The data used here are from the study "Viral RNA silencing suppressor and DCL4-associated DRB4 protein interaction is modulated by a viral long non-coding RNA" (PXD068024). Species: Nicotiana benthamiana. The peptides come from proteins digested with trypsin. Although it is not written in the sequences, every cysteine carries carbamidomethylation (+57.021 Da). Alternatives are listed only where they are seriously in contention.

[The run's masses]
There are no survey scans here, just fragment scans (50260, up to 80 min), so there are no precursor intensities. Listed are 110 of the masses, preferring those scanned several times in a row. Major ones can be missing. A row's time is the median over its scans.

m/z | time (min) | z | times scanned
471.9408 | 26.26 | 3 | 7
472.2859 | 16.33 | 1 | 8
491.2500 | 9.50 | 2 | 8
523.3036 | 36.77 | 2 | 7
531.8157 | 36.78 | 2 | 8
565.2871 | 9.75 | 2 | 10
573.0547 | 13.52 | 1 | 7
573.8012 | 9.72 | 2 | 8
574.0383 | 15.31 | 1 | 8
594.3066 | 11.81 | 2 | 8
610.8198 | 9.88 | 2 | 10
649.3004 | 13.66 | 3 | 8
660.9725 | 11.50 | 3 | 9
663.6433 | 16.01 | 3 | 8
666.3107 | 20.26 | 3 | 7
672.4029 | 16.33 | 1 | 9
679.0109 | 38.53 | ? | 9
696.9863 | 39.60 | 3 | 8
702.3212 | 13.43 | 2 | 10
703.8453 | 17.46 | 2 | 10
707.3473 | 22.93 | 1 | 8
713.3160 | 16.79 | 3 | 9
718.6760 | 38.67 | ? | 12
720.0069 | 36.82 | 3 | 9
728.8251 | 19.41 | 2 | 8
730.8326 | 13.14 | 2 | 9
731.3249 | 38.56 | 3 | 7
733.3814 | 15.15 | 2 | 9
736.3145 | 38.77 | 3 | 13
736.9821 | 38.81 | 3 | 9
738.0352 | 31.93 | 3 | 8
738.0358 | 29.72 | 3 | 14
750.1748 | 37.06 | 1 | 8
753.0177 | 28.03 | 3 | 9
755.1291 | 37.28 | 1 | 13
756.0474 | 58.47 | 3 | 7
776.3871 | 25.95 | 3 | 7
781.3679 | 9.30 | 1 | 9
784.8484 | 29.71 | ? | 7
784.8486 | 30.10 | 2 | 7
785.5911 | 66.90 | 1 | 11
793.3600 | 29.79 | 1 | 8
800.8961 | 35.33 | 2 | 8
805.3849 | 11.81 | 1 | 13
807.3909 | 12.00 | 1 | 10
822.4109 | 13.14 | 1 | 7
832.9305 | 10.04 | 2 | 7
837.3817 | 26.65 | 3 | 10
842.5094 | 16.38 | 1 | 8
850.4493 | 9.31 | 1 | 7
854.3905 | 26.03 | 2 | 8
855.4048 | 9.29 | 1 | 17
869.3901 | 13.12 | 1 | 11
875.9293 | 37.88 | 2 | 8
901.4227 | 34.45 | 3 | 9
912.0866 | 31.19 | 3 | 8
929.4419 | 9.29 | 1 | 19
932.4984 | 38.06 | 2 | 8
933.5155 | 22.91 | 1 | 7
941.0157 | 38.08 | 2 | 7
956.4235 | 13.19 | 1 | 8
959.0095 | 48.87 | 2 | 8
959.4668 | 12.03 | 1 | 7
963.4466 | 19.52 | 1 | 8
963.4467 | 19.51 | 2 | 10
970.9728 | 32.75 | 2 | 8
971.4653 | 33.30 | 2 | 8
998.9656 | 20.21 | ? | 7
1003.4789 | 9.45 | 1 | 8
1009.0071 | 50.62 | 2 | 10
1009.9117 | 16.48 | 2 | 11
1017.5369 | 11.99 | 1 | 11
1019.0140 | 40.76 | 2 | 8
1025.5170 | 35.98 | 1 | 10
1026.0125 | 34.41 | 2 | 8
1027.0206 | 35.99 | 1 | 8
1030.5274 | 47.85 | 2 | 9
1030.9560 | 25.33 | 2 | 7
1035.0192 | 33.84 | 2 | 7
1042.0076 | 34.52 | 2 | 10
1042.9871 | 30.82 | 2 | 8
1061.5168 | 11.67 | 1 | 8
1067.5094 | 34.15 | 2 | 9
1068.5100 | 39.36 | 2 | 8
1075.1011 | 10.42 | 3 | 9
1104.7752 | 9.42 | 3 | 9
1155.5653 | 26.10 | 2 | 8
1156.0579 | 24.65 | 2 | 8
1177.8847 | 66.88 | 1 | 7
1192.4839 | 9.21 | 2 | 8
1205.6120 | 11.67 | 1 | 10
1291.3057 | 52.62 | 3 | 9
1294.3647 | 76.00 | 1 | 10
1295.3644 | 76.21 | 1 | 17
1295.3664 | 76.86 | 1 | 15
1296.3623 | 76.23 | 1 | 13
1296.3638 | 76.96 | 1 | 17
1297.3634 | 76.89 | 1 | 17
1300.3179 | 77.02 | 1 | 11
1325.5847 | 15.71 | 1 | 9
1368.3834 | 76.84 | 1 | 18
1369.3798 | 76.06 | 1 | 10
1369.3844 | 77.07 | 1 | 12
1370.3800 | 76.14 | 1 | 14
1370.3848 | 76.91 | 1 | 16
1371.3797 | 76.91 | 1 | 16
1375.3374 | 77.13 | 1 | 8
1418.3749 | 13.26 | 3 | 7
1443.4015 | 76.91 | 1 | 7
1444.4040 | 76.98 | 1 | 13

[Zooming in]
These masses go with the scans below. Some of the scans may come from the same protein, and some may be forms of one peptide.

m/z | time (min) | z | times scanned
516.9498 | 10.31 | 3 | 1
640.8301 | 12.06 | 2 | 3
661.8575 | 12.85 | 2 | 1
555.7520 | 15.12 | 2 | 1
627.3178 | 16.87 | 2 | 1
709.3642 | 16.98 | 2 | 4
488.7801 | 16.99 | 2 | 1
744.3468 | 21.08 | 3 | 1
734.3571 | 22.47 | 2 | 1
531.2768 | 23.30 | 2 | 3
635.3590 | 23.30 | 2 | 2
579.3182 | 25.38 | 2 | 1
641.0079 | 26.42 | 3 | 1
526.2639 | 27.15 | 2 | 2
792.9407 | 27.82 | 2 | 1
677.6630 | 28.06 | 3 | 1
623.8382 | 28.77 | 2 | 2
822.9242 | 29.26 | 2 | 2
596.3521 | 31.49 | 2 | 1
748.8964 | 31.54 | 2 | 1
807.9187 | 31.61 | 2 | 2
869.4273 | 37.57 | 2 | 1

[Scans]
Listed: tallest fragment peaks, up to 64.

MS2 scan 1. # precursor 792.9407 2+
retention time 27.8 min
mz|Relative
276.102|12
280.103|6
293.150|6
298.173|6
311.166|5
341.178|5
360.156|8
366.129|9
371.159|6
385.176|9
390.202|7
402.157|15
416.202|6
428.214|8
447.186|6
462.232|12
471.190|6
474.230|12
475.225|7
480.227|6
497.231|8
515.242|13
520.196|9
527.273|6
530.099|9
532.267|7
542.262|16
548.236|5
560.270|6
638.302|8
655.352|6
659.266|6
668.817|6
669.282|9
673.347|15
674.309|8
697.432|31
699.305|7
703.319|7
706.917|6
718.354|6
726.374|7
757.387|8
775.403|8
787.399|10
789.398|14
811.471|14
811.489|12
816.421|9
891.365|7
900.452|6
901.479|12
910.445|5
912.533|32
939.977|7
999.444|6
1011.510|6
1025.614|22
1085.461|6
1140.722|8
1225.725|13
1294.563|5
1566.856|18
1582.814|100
Match: SSANSIITNPNLVVR (0.90)
Protein: phosphatidate phosphatase (LOC104249152, A0A1U7YPB9, Nicotiana sylvestris)
Annotated peaks: {"b4": 360.156, "b5": 447.186, "b6-H2O": 542.262, "b6": 560.270, "b7-H2O": 655.352, "b7": 673.347, "y6": 697.432, "b8-NH3": 757.387, "y7": 811.471, "y8": 912.533, "y9": 1025.614, "y11": 1225.725}

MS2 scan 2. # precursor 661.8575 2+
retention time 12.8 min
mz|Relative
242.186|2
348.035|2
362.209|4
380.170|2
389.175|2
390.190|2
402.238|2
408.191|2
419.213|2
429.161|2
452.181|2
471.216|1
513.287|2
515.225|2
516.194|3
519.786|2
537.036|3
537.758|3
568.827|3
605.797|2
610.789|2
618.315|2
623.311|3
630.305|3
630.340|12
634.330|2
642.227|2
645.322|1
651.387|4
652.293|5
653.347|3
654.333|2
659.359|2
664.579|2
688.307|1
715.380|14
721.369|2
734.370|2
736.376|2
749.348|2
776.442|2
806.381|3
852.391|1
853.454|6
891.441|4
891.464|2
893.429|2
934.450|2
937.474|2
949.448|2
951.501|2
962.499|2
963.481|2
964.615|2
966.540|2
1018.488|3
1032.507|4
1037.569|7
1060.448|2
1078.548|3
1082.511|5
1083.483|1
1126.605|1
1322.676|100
Match: GEVAINHQIDVK (0.90)
Protein: phosphatidate phosphatase (LOC104249152, A0A1U7YPB9, Nicotiana sylvestris)
Annotated peaks: {"y10(2+)": 568.827, "precursor-NH3(2+)": 653.347, "b7": 721.369, "y7": 853.454, "b9": 962.499, "y8": 966.540, "y9": 1037.569}

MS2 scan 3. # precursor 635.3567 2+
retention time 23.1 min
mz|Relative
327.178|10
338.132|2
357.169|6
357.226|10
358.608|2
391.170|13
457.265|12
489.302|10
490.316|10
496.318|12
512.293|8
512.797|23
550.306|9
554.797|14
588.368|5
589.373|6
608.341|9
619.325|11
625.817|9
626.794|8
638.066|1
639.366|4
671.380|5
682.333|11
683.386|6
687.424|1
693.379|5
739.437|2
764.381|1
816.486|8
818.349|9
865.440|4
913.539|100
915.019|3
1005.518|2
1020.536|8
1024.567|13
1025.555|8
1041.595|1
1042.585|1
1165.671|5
Match: DLQPEVVTLQK (0.99)
Protein: phosphatidate phosphatase (LOC104249152, A0A1U7YPB9, Nicotiana sylvestris)
Annotated peaks: {"y8(2+)": 457.265, "y4": 489.302, "y9-H2O(2+)": 512.293, "y9-NH3(2+)": 512.797, "y5": 588.368, "internal PEVVTL": 639.366, "b6": 682.333, "b7-NH3": 764.381, "y7": 816.486, "b8-NH3": 865.440, "y8": 913.539, "y9-NH3": 1024.567, "y9": 1041.595}

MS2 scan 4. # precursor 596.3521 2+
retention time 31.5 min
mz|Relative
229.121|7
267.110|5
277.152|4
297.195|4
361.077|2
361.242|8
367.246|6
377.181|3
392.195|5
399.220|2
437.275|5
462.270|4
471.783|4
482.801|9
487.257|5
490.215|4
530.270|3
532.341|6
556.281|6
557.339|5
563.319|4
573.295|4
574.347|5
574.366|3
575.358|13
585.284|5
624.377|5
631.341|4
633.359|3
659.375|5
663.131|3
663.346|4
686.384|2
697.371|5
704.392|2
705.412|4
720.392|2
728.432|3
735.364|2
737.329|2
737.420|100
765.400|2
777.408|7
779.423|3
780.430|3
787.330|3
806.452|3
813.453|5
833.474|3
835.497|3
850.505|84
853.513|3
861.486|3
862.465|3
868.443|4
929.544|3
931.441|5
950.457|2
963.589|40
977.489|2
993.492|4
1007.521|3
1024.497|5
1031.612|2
Match: EVIIYNVTLK (0.99)
Protein: Pentatricopeptide repeat-containing protein At4g16390, chloroplastic (LOC104242943, A0A1U7XZP4, Nicotiana sylvestris)
Annotated peaks: {"b2": 229.121, "y3": 361.242, "internal YNV": 377.181, "b4-H2O": 437.275, "y5-NH3": 557.339, "y5": 574.347, "y6-NH3": 720.392, "y6": 737.420, "b7-H2O": 813.453, "y7-NH3": 833.474, "y7": 850.505, "y8": 963.589}

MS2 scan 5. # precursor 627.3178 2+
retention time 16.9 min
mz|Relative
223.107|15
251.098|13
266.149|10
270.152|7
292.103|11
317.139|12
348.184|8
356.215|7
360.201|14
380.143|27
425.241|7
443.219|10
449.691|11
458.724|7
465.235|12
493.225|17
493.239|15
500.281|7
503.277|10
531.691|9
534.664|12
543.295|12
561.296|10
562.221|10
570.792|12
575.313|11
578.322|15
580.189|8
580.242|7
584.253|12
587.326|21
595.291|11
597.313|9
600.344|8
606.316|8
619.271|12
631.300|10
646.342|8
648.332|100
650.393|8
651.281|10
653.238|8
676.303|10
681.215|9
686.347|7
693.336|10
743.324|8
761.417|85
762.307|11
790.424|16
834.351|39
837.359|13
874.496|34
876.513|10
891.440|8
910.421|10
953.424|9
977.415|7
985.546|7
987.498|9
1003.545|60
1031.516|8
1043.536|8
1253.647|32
Match: SYELLSQNATK (0.99)
Protein: a variant or close relative of Pyrophosphate--fructose 6-phosphate 1-phosphotransferase subunit alpha (LOC107819205, A0A1S4CHV4, Nicotiana tabacum)
Annotated peaks: {"a2": 223.107, "b2": 251.098, "internal ELL": 356.215, "b3": 380.143, "a4": 465.235, "b4": 493.225, "y5-H2O": 543.295, "y5": 561.296, "b5": 606.316, "y6-NH3": 631.300, "y6": 648.332, "b6": 693.336, "y7": 761.417, "y8": 874.496, "y9-H2O": 985.546, "y9": 1003.545}

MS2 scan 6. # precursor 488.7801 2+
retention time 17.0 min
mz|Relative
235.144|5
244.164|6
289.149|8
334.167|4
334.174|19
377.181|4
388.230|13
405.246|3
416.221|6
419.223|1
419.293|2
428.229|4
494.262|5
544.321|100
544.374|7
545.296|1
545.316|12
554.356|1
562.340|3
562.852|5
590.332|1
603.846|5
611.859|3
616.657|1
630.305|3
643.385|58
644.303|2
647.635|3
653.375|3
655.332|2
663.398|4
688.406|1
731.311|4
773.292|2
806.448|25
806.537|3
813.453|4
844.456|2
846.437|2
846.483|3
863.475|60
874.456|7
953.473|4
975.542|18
Match: LGYVGVVNR (0.99)
Protein: Dynamin-related protein 3B-like (LOC104240528, A0A1U7XVL8, Nicotiana sylvestris)
Annotated peaks: {"b3": 334.174, "internal GYVG": 377.181, "y3": 388.230, "y5": 544.321, "y6": 643.385, "b7": 688.406, "y7": 806.448, "y8-NH3": 846.437, "y8": 863.475}

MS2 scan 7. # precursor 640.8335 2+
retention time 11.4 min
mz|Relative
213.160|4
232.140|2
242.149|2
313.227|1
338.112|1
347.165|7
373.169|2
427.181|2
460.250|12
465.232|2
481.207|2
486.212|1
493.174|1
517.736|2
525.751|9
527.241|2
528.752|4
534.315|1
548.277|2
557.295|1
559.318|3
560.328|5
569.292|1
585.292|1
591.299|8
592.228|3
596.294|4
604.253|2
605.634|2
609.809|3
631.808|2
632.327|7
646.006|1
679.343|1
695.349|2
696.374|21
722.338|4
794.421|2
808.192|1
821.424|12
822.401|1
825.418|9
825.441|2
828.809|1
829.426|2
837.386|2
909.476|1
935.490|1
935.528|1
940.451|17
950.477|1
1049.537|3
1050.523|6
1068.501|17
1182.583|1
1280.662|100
Match: VLQDEHVIDGR (0.99)
Protein: Heterogeneous nuclear ribonucleoprotein 1-like (LOC104215605, A0A1U7VBL5, Nicotiana sylvestris)
Annotated peaks: {"b2": 213.160, "y2": 232.140, "internal LQ": 242.149, "a3": 313.227, "y3": 347.165, "y4": 460.250, "y9-H2O(2+)": 525.751, "a5": 557.295, "y5": 559.318, "b5": 585.292, "y10(2+)": 591.299, "precursor-NH3(2+)": 632.327, "y6-NH3": 679.343, "y6": 696.374, "b6": 722.338, "b7": 821.424, "y7": 825.418, "y8": 940.451, "b9": 1049.537, "y9": 1068.501, "precursor": 1280.662}

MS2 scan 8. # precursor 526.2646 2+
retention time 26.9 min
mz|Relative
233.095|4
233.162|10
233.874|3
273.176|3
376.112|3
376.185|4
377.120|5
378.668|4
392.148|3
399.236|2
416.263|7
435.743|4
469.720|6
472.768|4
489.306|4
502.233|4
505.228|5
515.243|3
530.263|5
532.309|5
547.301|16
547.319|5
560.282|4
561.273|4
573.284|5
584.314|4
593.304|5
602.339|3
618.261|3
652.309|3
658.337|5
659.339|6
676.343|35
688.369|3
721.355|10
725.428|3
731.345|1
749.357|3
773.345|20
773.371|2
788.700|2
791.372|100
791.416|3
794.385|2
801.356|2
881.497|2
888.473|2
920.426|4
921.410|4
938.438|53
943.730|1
Match: LFDEMLQR (0.99)
Protein: Pentatricopeptide repeat-containing protein At4g16390, chloroplastic (LOC104242943, A0A1U7XZP4, Nicotiana sylvestris)
Annotated peaks: {"a2": 233.162, "b3": 376.185, "y3-NH3": 399.236, "y3": 416.263, "y7(2+)": 469.720, "internal EMLQ": 502.233, "b4": 505.228, "y4": 547.301, "b5-H2O": 618.261, "y5-H2O": 658.337, "y5": 676.343, "a6": 721.355, "b6-H2O": 731.345, "b6": 749.357, "y6-H2O": 773.371, "y6": 791.372, "y7-H2O": 920.426, "y7-NH3": 921.410, "y7": 938.438}

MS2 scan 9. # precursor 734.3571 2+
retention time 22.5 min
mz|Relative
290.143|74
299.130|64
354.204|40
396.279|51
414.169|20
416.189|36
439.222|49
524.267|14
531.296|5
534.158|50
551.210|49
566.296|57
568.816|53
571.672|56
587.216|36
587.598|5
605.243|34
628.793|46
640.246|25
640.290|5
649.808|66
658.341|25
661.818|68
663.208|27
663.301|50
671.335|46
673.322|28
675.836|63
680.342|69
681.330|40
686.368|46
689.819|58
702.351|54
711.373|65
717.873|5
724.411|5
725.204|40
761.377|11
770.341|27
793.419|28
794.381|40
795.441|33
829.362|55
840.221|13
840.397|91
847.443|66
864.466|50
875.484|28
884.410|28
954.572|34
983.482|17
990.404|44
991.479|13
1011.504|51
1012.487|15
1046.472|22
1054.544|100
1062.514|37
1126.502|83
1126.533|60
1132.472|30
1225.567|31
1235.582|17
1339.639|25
Match: AGNVDM(+15.99)ALNLYDR (0.90)
Protein: Pentatricopeptide repeat-containing protein At4g16390, chloroplastic (LOC104242943, A0A1U7XZP4, Nicotiana sylvestris)
Annotated peaks: {"y2": 290.143, "y4": 566.296, "b6-NH3": 587.216, "y11-NH3(2+)": 661.818, "y5-NH3": 663.301, "y5": 680.342, "y12-H2O(2+)": 689.819, "precursor-CH4SO(2+)": 702.351, "b8-H2O": 770.341, "y6": 793.419, "y7-NH3": 847.443, "y7": 864.466, "b9-H2O": 884.410, "y8": 1011.504, "y9": 1126.533, "y10": 1225.567, "y11": 1339.639}

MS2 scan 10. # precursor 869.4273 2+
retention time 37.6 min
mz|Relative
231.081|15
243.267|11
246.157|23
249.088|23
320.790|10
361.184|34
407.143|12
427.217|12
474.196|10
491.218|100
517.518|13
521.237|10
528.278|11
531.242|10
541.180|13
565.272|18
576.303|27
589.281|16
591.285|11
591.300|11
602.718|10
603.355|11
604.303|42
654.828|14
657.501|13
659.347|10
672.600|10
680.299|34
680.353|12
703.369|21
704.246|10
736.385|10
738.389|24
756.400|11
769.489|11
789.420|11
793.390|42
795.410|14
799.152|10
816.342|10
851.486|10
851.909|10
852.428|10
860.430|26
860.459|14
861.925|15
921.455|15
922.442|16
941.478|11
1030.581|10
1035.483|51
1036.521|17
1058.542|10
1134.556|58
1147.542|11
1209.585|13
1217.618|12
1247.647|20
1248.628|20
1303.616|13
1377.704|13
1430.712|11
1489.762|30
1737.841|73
Match: TM(+15.99)LEIVNQLDGFDAR (0.99)
Protein: 26S protease regulatory subunit 7 homolog A-like (LOC104236687, A0A1U7XDM0, Nicotiana sylvestris)
Annotated peaks: {"b2-H2O": 231.081, "y2": 246.157, "b2": 249.088, "y3": 361.184, "b4-CH4SO": 427.217, "b4": 491.218, "y5": 565.272, "a5": 576.303, "b5": 604.303, "y6": 680.299, "b6": 703.369, "y13-H2O(2+)": 736.385, "y7": 793.390, "precursor-H2O(2+)": 860.430, "y8": 921.455, "y9": 1035.483, "b9": 1058.542, "y10": 1134.556, "y11": 1247.647, "y13": 1489.762, "precursor": 1737.841}

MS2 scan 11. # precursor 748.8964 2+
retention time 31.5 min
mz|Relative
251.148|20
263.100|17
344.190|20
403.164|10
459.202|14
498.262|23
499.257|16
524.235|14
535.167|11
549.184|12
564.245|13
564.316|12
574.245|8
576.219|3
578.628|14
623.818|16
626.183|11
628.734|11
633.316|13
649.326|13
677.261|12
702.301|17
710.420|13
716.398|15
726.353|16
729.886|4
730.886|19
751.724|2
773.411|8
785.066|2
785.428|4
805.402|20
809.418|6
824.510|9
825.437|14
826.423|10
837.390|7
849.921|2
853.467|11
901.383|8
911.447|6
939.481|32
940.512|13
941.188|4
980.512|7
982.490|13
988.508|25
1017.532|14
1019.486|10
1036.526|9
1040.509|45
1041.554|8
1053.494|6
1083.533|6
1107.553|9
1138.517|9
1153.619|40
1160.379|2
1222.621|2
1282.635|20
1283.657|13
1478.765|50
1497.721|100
Match: TLEITNDVLSTYK (0.99)
Protein: Pyrophosphate--fructose 6-phosphate 1-phosphotransferase subunit alpha (LOC107819205, A0A1S4CHV4, Nicotiana tabacum)
Annotated peaks: {"y4": 498.262, "y11-NH3(2+)": 633.316, "y6": 710.420, "y7": 825.437, "y8": 939.481, "b9-NH3": 982.490, "y9": 1040.509, "y10": 1153.619, "y11": 1282.635}

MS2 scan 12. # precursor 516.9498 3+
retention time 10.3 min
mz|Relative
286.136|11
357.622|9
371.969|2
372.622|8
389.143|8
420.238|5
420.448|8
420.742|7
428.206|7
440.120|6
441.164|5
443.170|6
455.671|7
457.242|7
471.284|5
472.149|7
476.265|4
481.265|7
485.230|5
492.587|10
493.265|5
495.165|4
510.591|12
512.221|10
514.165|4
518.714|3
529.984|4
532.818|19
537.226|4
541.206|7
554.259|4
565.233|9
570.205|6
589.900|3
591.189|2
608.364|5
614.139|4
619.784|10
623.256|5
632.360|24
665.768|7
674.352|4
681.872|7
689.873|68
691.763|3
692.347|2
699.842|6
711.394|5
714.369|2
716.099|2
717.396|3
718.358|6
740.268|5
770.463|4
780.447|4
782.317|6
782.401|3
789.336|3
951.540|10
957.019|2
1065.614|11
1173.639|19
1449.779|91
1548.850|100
Match: VADAQIITEHPAKR (0.99)
Protein: Pyrophosphate--fructose 6-phosphate 1-phosphotransferase subunit alpha (LOC107819205, A0A1S4CHV4, Nicotiana tabacum)
Annotated peaks: {"b3": 286.136, "a5": 457.242, "y8(2+)": 476.265, "b5": 485.230, "y9(2+)": 532.818, "y5": 608.364, "y11(2+)": 632.360, "y12(2+)": 689.873, "b7": 711.394, "y8": 951.540, "y13": 1449.779, "precursor": 1548.850}

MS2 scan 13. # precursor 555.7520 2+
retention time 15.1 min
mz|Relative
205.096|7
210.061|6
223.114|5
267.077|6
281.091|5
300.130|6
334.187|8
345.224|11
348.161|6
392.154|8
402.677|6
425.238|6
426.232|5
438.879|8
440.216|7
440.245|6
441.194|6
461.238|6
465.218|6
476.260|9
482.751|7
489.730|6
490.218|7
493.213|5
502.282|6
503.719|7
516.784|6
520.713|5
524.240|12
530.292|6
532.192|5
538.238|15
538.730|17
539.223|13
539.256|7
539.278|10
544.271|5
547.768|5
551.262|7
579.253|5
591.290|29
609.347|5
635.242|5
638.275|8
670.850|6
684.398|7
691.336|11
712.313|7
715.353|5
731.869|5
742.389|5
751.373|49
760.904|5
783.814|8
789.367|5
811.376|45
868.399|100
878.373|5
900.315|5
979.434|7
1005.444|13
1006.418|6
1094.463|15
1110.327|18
Match: NQGGYDMLGR (0.99)
Protein: Pyrophosphate--fructose 6-phosphate 1-phosphotransferase subunit alpha (LOC107819205, A0A1S4CHV4, Nicotiana tabacum)
Annotated peaks: {"b3": 300.130, "y3": 345.224, "y4": 476.260, "y9-H2O(2+)": 489.730, "y9-NH3(2+)": 490.218, "y5": 591.290, "b6": 635.242, "y7": 811.376, "y8": 868.399, "y9-NH3": 979.434}

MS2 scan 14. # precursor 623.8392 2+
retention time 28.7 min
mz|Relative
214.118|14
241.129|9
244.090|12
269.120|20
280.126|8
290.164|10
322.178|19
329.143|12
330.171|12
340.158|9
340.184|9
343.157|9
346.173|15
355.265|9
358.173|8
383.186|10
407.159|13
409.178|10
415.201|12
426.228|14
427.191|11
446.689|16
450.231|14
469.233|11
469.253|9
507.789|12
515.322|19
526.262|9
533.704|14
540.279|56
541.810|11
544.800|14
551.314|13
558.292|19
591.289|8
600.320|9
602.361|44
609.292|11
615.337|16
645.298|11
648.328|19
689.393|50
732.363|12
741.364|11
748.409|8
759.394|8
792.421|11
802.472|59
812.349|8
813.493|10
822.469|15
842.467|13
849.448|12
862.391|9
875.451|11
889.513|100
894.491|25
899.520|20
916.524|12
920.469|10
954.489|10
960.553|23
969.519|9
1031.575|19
Match: AGSAASLSSLLNR (0.99)
Protein: alpha-glucan, water dikinase (LOC104225269, A0A1U7W5M0, Nicotiana sylvestris)
Annotated peaks: {"b4-H2O": 269.120, "b5-H2O": 340.158, "b5": 358.173, "b6-H2O": 427.191, "y10-NH3(2+)": 507.789, "y4": 515.322, "b7-H2O": 540.279, "b7": 558.292, "y5": 602.361, "precursor-NH3(2+)": 615.337, "y6": 689.393, "b9": 732.363, "y7": 802.472, "y8": 889.513, "y9": 960.553, "y10": 1031.575}

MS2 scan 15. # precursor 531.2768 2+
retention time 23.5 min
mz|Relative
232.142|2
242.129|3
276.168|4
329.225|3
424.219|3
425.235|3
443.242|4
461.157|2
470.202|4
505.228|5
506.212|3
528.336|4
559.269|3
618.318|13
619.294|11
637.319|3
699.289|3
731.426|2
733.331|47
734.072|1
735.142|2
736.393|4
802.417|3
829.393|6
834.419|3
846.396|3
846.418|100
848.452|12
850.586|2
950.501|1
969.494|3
Match: none found

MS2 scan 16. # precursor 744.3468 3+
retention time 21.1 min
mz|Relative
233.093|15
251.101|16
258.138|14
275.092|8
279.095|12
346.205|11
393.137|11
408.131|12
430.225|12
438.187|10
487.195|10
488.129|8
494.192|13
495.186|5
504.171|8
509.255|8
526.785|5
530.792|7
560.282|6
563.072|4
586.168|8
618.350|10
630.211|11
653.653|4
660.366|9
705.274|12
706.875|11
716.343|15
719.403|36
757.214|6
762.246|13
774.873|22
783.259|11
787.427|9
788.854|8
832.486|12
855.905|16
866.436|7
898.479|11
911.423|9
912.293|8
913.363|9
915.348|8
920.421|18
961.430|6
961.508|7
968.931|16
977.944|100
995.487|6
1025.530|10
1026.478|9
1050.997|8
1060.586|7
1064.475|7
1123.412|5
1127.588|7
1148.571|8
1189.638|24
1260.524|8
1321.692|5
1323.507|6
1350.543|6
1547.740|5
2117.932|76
Match: IYDEYNDEEVELTKDEVK (0.99)
Protein: Ribosome biogenesis protein BOP1 homolog (LOC104248751, A0A1U7YW04, Nicotiana sylvestris)
Annotated peaks: {"internal YD-CO": 251.101, "internal YD": 279.095, "internal YND": 393.137, "y9(2+)": 530.792, "y5": 618.350, "y6": 719.403, "y7": 832.486, "y14(2+)": 855.905, "y15-H2O(2+)": 911.423, "b7": 913.363, "y15(2+)": 920.421, "y8": 961.508, "y16-H2O(2+)": 968.931, "y16(2+)": 977.944, "y9": 1060.586, "y10": 1189.638, "y13": 1547.740, "y17": 2117.932}

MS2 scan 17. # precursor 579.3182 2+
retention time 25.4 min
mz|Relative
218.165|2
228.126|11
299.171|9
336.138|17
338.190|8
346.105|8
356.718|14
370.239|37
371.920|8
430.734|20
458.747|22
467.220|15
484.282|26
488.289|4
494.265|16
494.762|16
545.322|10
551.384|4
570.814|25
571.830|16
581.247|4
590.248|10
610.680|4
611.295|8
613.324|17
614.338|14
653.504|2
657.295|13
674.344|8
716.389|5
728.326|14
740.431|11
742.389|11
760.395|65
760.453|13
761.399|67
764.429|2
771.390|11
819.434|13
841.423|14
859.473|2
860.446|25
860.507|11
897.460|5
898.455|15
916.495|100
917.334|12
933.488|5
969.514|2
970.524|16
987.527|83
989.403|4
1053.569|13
Match: GLAGVFESHLK (0.99)
Protein: Pentatricopeptide repeat-containing protein At4g16390, chloroplastic (LOC104242943, A0A1U7XZP4, Nicotiana sylvestris)
Annotated peaks: {"b4": 299.171, "y8(2+)": 458.747, "y4": 484.282, "y9(2+)": 494.265, "y9(2+) 13C": 494.762, "precursor-NH3(2+)": 570.814, "y5": 613.324, "b7": 674.344, "y6-H2O": 742.389, "y6": 760.395, "y7": 859.473, "b9": 898.455, "y8": 916.495, "y9-H2O": 969.514, "y9": 987.527}

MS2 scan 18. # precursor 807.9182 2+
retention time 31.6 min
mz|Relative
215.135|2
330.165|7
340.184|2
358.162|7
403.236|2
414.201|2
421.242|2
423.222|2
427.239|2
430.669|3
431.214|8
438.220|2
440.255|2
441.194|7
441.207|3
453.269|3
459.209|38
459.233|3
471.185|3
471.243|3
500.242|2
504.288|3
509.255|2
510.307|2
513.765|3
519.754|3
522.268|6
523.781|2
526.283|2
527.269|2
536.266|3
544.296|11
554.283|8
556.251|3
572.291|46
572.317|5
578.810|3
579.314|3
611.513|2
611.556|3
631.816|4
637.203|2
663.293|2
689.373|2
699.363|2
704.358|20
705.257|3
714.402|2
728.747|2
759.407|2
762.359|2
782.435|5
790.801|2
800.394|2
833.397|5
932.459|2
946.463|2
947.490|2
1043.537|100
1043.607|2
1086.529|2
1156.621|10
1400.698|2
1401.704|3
Match: TLDELPLEAETVER (0.99)
Protein: a variant or close relative of Dynamin-related protein 3B-like (LOC104240528, A0A1U7XVL8, Nicotiana sylvestris)
Annotated peaks: {"b2": 215.135, "b3": 330.165, "internal ELP": 340.184, "internal LDE": 358.162, "y3": 403.236, "a4": 431.214, "b4-H2O": 441.194, "internal ELPL": 453.269, "b4": 459.209, "internal LDEL": 471.243, "y9-NH3(2+)": 513.765, "y9(2+)": 522.268, "a5": 544.296, "b5-H2O": 554.283, "b5": 572.291, "y10(2+)": 578.810, "y10(2+) 13C": 579.314, "y6": 704.358, "b7": 782.435, "y7": 833.397, "y9": 1043.537, "y10": 1156.621, "y12": 1400.698, "y12 13C": 1401.704}

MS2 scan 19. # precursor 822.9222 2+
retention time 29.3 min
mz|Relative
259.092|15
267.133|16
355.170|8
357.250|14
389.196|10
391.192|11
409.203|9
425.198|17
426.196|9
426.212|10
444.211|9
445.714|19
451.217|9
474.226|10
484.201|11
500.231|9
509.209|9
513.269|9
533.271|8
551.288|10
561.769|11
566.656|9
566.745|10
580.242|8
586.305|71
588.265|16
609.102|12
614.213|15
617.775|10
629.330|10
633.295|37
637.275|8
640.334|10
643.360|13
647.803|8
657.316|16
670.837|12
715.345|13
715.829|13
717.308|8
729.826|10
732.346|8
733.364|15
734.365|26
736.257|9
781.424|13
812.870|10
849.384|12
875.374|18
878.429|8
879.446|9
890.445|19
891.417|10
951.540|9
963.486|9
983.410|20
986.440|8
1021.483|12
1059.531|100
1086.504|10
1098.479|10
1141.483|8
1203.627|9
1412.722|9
Match: TLEELPLDTETVER (0.60)
Protein: Dynamin-related protein 3B-like (LOC104240528, A0A1U7XVL8, Nicotiana sylvestris), if the peptide is right
Annotated peaks: {"y7(2+)": 425.198, "b5": 586.305, "y6": 734.365, "y7": 849.384, "y9": 1059.531}

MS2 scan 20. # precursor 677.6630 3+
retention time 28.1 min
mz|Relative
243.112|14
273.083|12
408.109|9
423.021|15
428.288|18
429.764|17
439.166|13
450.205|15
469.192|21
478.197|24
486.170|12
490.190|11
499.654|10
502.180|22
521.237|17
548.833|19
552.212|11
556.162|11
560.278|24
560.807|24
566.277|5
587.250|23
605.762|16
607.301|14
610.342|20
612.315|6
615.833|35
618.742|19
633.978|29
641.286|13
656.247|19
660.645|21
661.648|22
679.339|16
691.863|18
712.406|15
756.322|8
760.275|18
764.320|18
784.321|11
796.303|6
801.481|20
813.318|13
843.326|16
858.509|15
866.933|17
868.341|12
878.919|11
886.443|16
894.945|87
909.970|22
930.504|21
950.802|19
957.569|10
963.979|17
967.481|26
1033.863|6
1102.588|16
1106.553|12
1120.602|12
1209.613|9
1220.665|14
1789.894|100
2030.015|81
Match: NQGSDFYVDFGSASKPALK (0.90)
Protein: alpha-glucan, water dikinase (LOC104225269, A0A1U7W5M0, Nicotiana sylvestris)
Annotated peaks: {"b2": 243.112, "y4": 428.288, "y9(2+)": 429.764, "b5": 502.180, "y11(2+)": 560.807, "y12(2+)": 610.342, "y13(2+)": 691.863, "y8": 801.481, "y9": 858.509, "y17-NH3(2+)": 886.443, "y17(2+)": 894.945, "y11-H2O": 1102.588, "y11": 1120.602}

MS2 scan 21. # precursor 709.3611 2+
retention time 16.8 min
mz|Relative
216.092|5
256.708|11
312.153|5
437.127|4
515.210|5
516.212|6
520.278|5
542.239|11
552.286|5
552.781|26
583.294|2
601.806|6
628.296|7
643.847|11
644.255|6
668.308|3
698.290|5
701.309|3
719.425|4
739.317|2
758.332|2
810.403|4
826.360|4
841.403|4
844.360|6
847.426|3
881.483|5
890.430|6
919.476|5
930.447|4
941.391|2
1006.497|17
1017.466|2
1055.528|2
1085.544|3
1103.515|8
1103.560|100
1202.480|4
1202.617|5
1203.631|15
Match: TNVPSSDQIESLK (0.90)
Protein: a variant or close relative of phosphatidate phosphatase (LOC104249152, A0A1U7YPB9, Nicotiana sylvestris)
Annotated peaks: {"internal PSSDQ": 515.210, "y10(2+)": 552.286, "y11(2+)": 601.806, "internal PSSDQI": 628.296, "b7": 701.309, "y8": 919.476, "y9": 1006.497, "y10-H2O": 1085.544, "y10": 1103.560, "y11": 1202.617}

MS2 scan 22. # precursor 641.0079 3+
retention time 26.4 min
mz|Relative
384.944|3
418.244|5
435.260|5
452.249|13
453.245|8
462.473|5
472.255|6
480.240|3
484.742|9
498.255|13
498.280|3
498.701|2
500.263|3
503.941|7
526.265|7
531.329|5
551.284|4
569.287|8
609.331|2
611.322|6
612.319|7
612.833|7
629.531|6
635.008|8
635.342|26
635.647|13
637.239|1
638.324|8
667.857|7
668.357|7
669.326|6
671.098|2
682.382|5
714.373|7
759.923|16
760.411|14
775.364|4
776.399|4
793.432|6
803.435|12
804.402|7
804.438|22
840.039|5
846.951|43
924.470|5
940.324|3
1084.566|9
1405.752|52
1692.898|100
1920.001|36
Match: EVSSIAIHPGGDNLIVGSR (0.99)
Protein: Ribosome biogenesis protein BOP1 homolog (LOC104248751, A0A1U7YW04, Nicotiana sylvestris)
Annotated peaks: {"y4": 418.244, "b5-H2O": 498.255, "y5": 531.329, "b6-H2O": 569.287, "y12(2+)": 611.322, "precursor-H2O(3+)": 635.008, "precursor-NH3(3+)": 635.342, "y13(2+)": 667.857, "y13(2+) 13C": 668.357, "b7-H2O": 682.382, "y15(2+)": 759.923, "y16(2+)": 803.435, "y17(2+)": 846.951, "y11": 1084.566, "y14": 1405.752, "y17": 1692.898}

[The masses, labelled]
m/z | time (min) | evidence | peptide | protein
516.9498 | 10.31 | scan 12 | VADAQIITEHPAKR | Pyrophosphate--fructose 6-phosphate 1-phosphotransferase subunit alpha (A0A1S4CHV4)
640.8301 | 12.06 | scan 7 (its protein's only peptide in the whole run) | VLQDEHVIDGR | Heterogeneous nuclear ribonucleoprotein 1-like (A0A1U7VBL5) (rests on one peptide)
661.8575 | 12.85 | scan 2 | GEVAINHQIDVK | phosphatidate phosphatase (A0A1U7YPB9)
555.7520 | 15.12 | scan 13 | NQGGYDMLGR | Pyrophosphate--fructose 6-phosphate 1-phosphotransferase subunit alpha (A0A1S4CHV4)
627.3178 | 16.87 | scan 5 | SYELLSQNATK | a variant or close relative of Pyrophosphate--fructose 6-phosphate 1-phosphotransferase subunit alpha (A0A1S4CHV4)
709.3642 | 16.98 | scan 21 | TNVPSSDQIESLK | a variant or close relative of phosphatidate phosphatase (A0A1U7YPB9)
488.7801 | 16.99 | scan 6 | LGYVGVVNR | Dynamin-related protein 3B-like (A0A1U7XVL8)
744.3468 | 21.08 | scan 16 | IYDEYNDEEVELTKDEVK | Ribosome biogenesis protein BOP1 homolog (A0A1U7YW04)
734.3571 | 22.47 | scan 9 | AGNVDM(+15.99)ALNLYDR | Pentatricopeptide repeat-containing protein At4g16390, chloroplastic (A0A1U7XZP4)
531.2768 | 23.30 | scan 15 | no label | -
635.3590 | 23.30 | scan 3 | DLQPEVVTLQK | phosphatidate phosphatase (A0A1U7YPB9)
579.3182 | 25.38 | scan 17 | GLAGVFESHLK | Pentatricopeptide repeat-containing protein At4g16390, chloroplastic (A0A1U7XZP4)
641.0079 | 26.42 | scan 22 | EVSSIAIHPGGDNLIVGSR | Ribosome biogenesis protein BOP1 homolog (A0A1U7YW04)
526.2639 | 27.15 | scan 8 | LFDEMLQR | Pentatricopeptide repeat-containing protein At4g16390, chloroplastic (A0A1U7XZP4)
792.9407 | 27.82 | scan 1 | SSANSIITNPNLVVR | phosphatidate phosphatase (A0A1U7YPB9)
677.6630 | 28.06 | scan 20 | NQGSDFYVDFGSASKPALK | alpha-glucan, water dikinase (A0A1U7W5M0)
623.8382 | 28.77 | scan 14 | AGSAASLSSLLNR | alpha-glucan, water dikinase (A0A1U7W5M0)
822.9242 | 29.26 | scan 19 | TLEELPLDTETVER (uncertain) | Dynamin-related protein 3B-like (A0A1U7XVL8), if the peptide is right
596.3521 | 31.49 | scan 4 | EVIIYNVTLK | Pentatricopeptide repeat-containing protein At4g16390, chloroplastic (A0A1U7XZP4)
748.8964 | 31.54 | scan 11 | TLEITNDVLSTYK | Pyrophosphate--fructose 6-phosphate 1-phosphotransferase subunit alpha (A0A1S4CHV4)
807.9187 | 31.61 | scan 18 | TLDELPLEAETVER | a variant or close relative of Dynamin-related protein 3B-like (A0A1U7XVL8)
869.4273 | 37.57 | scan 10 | TM(+15.99)LEIVNQLDGFDAR | 26S protease regulatory subunit 7 homolog A-like (A0A1U7XDM0)

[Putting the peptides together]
- Scans 1, 2, 3 and 21: 4 peptides of phosphatidate phosphatase (LOC104249152, A0A1U7YPB9, Nicotiana sylvestris) or of its close relatives.
- Scans 4, 8, 9 and 17: 4 peptides of Pentatricopeptide repeat-containing protein At4g16390, chloroplastic (LOC104242943, A0A1U7XZP4, Nicotiana sylvestris). These scans cover residues 161-170, 184-191, 245-257 and 640-650 of its 688 residues.
- Scans 5, 11, 12 and 13: 4 peptides of Pyrophosphate--fructose 6-phosphate 1-phosphotransferase subunit alpha (LOC107819205, A0A1S4CHV4, Nicotiana tabacum) or of its close relatives.
- Scans 6 and 18: 2 peptides of Dynamin-related protein 3B-like (LOC104240528, A0A1U7XVL8, Nicotiana sylvestris) or of its close relatives. Scan 19 may belong here too.
- Scans 14 and 20: 2 peptides of alpha-glucan, water dikinase (LOC104225269, A0A1U7W5M0, Nicotiana sylvestris). These scans cover residues 564-582 and 1014-1026 of its 1496 residues.
- Scans 16 and 22: 2 peptides of Ribosome biogenesis protein BOP1 homolog (LOC104248751, A0A1U7YW04, Nicotiana sylvestris). These scans cover residues 193-210 and 626-644 of its 751 residues.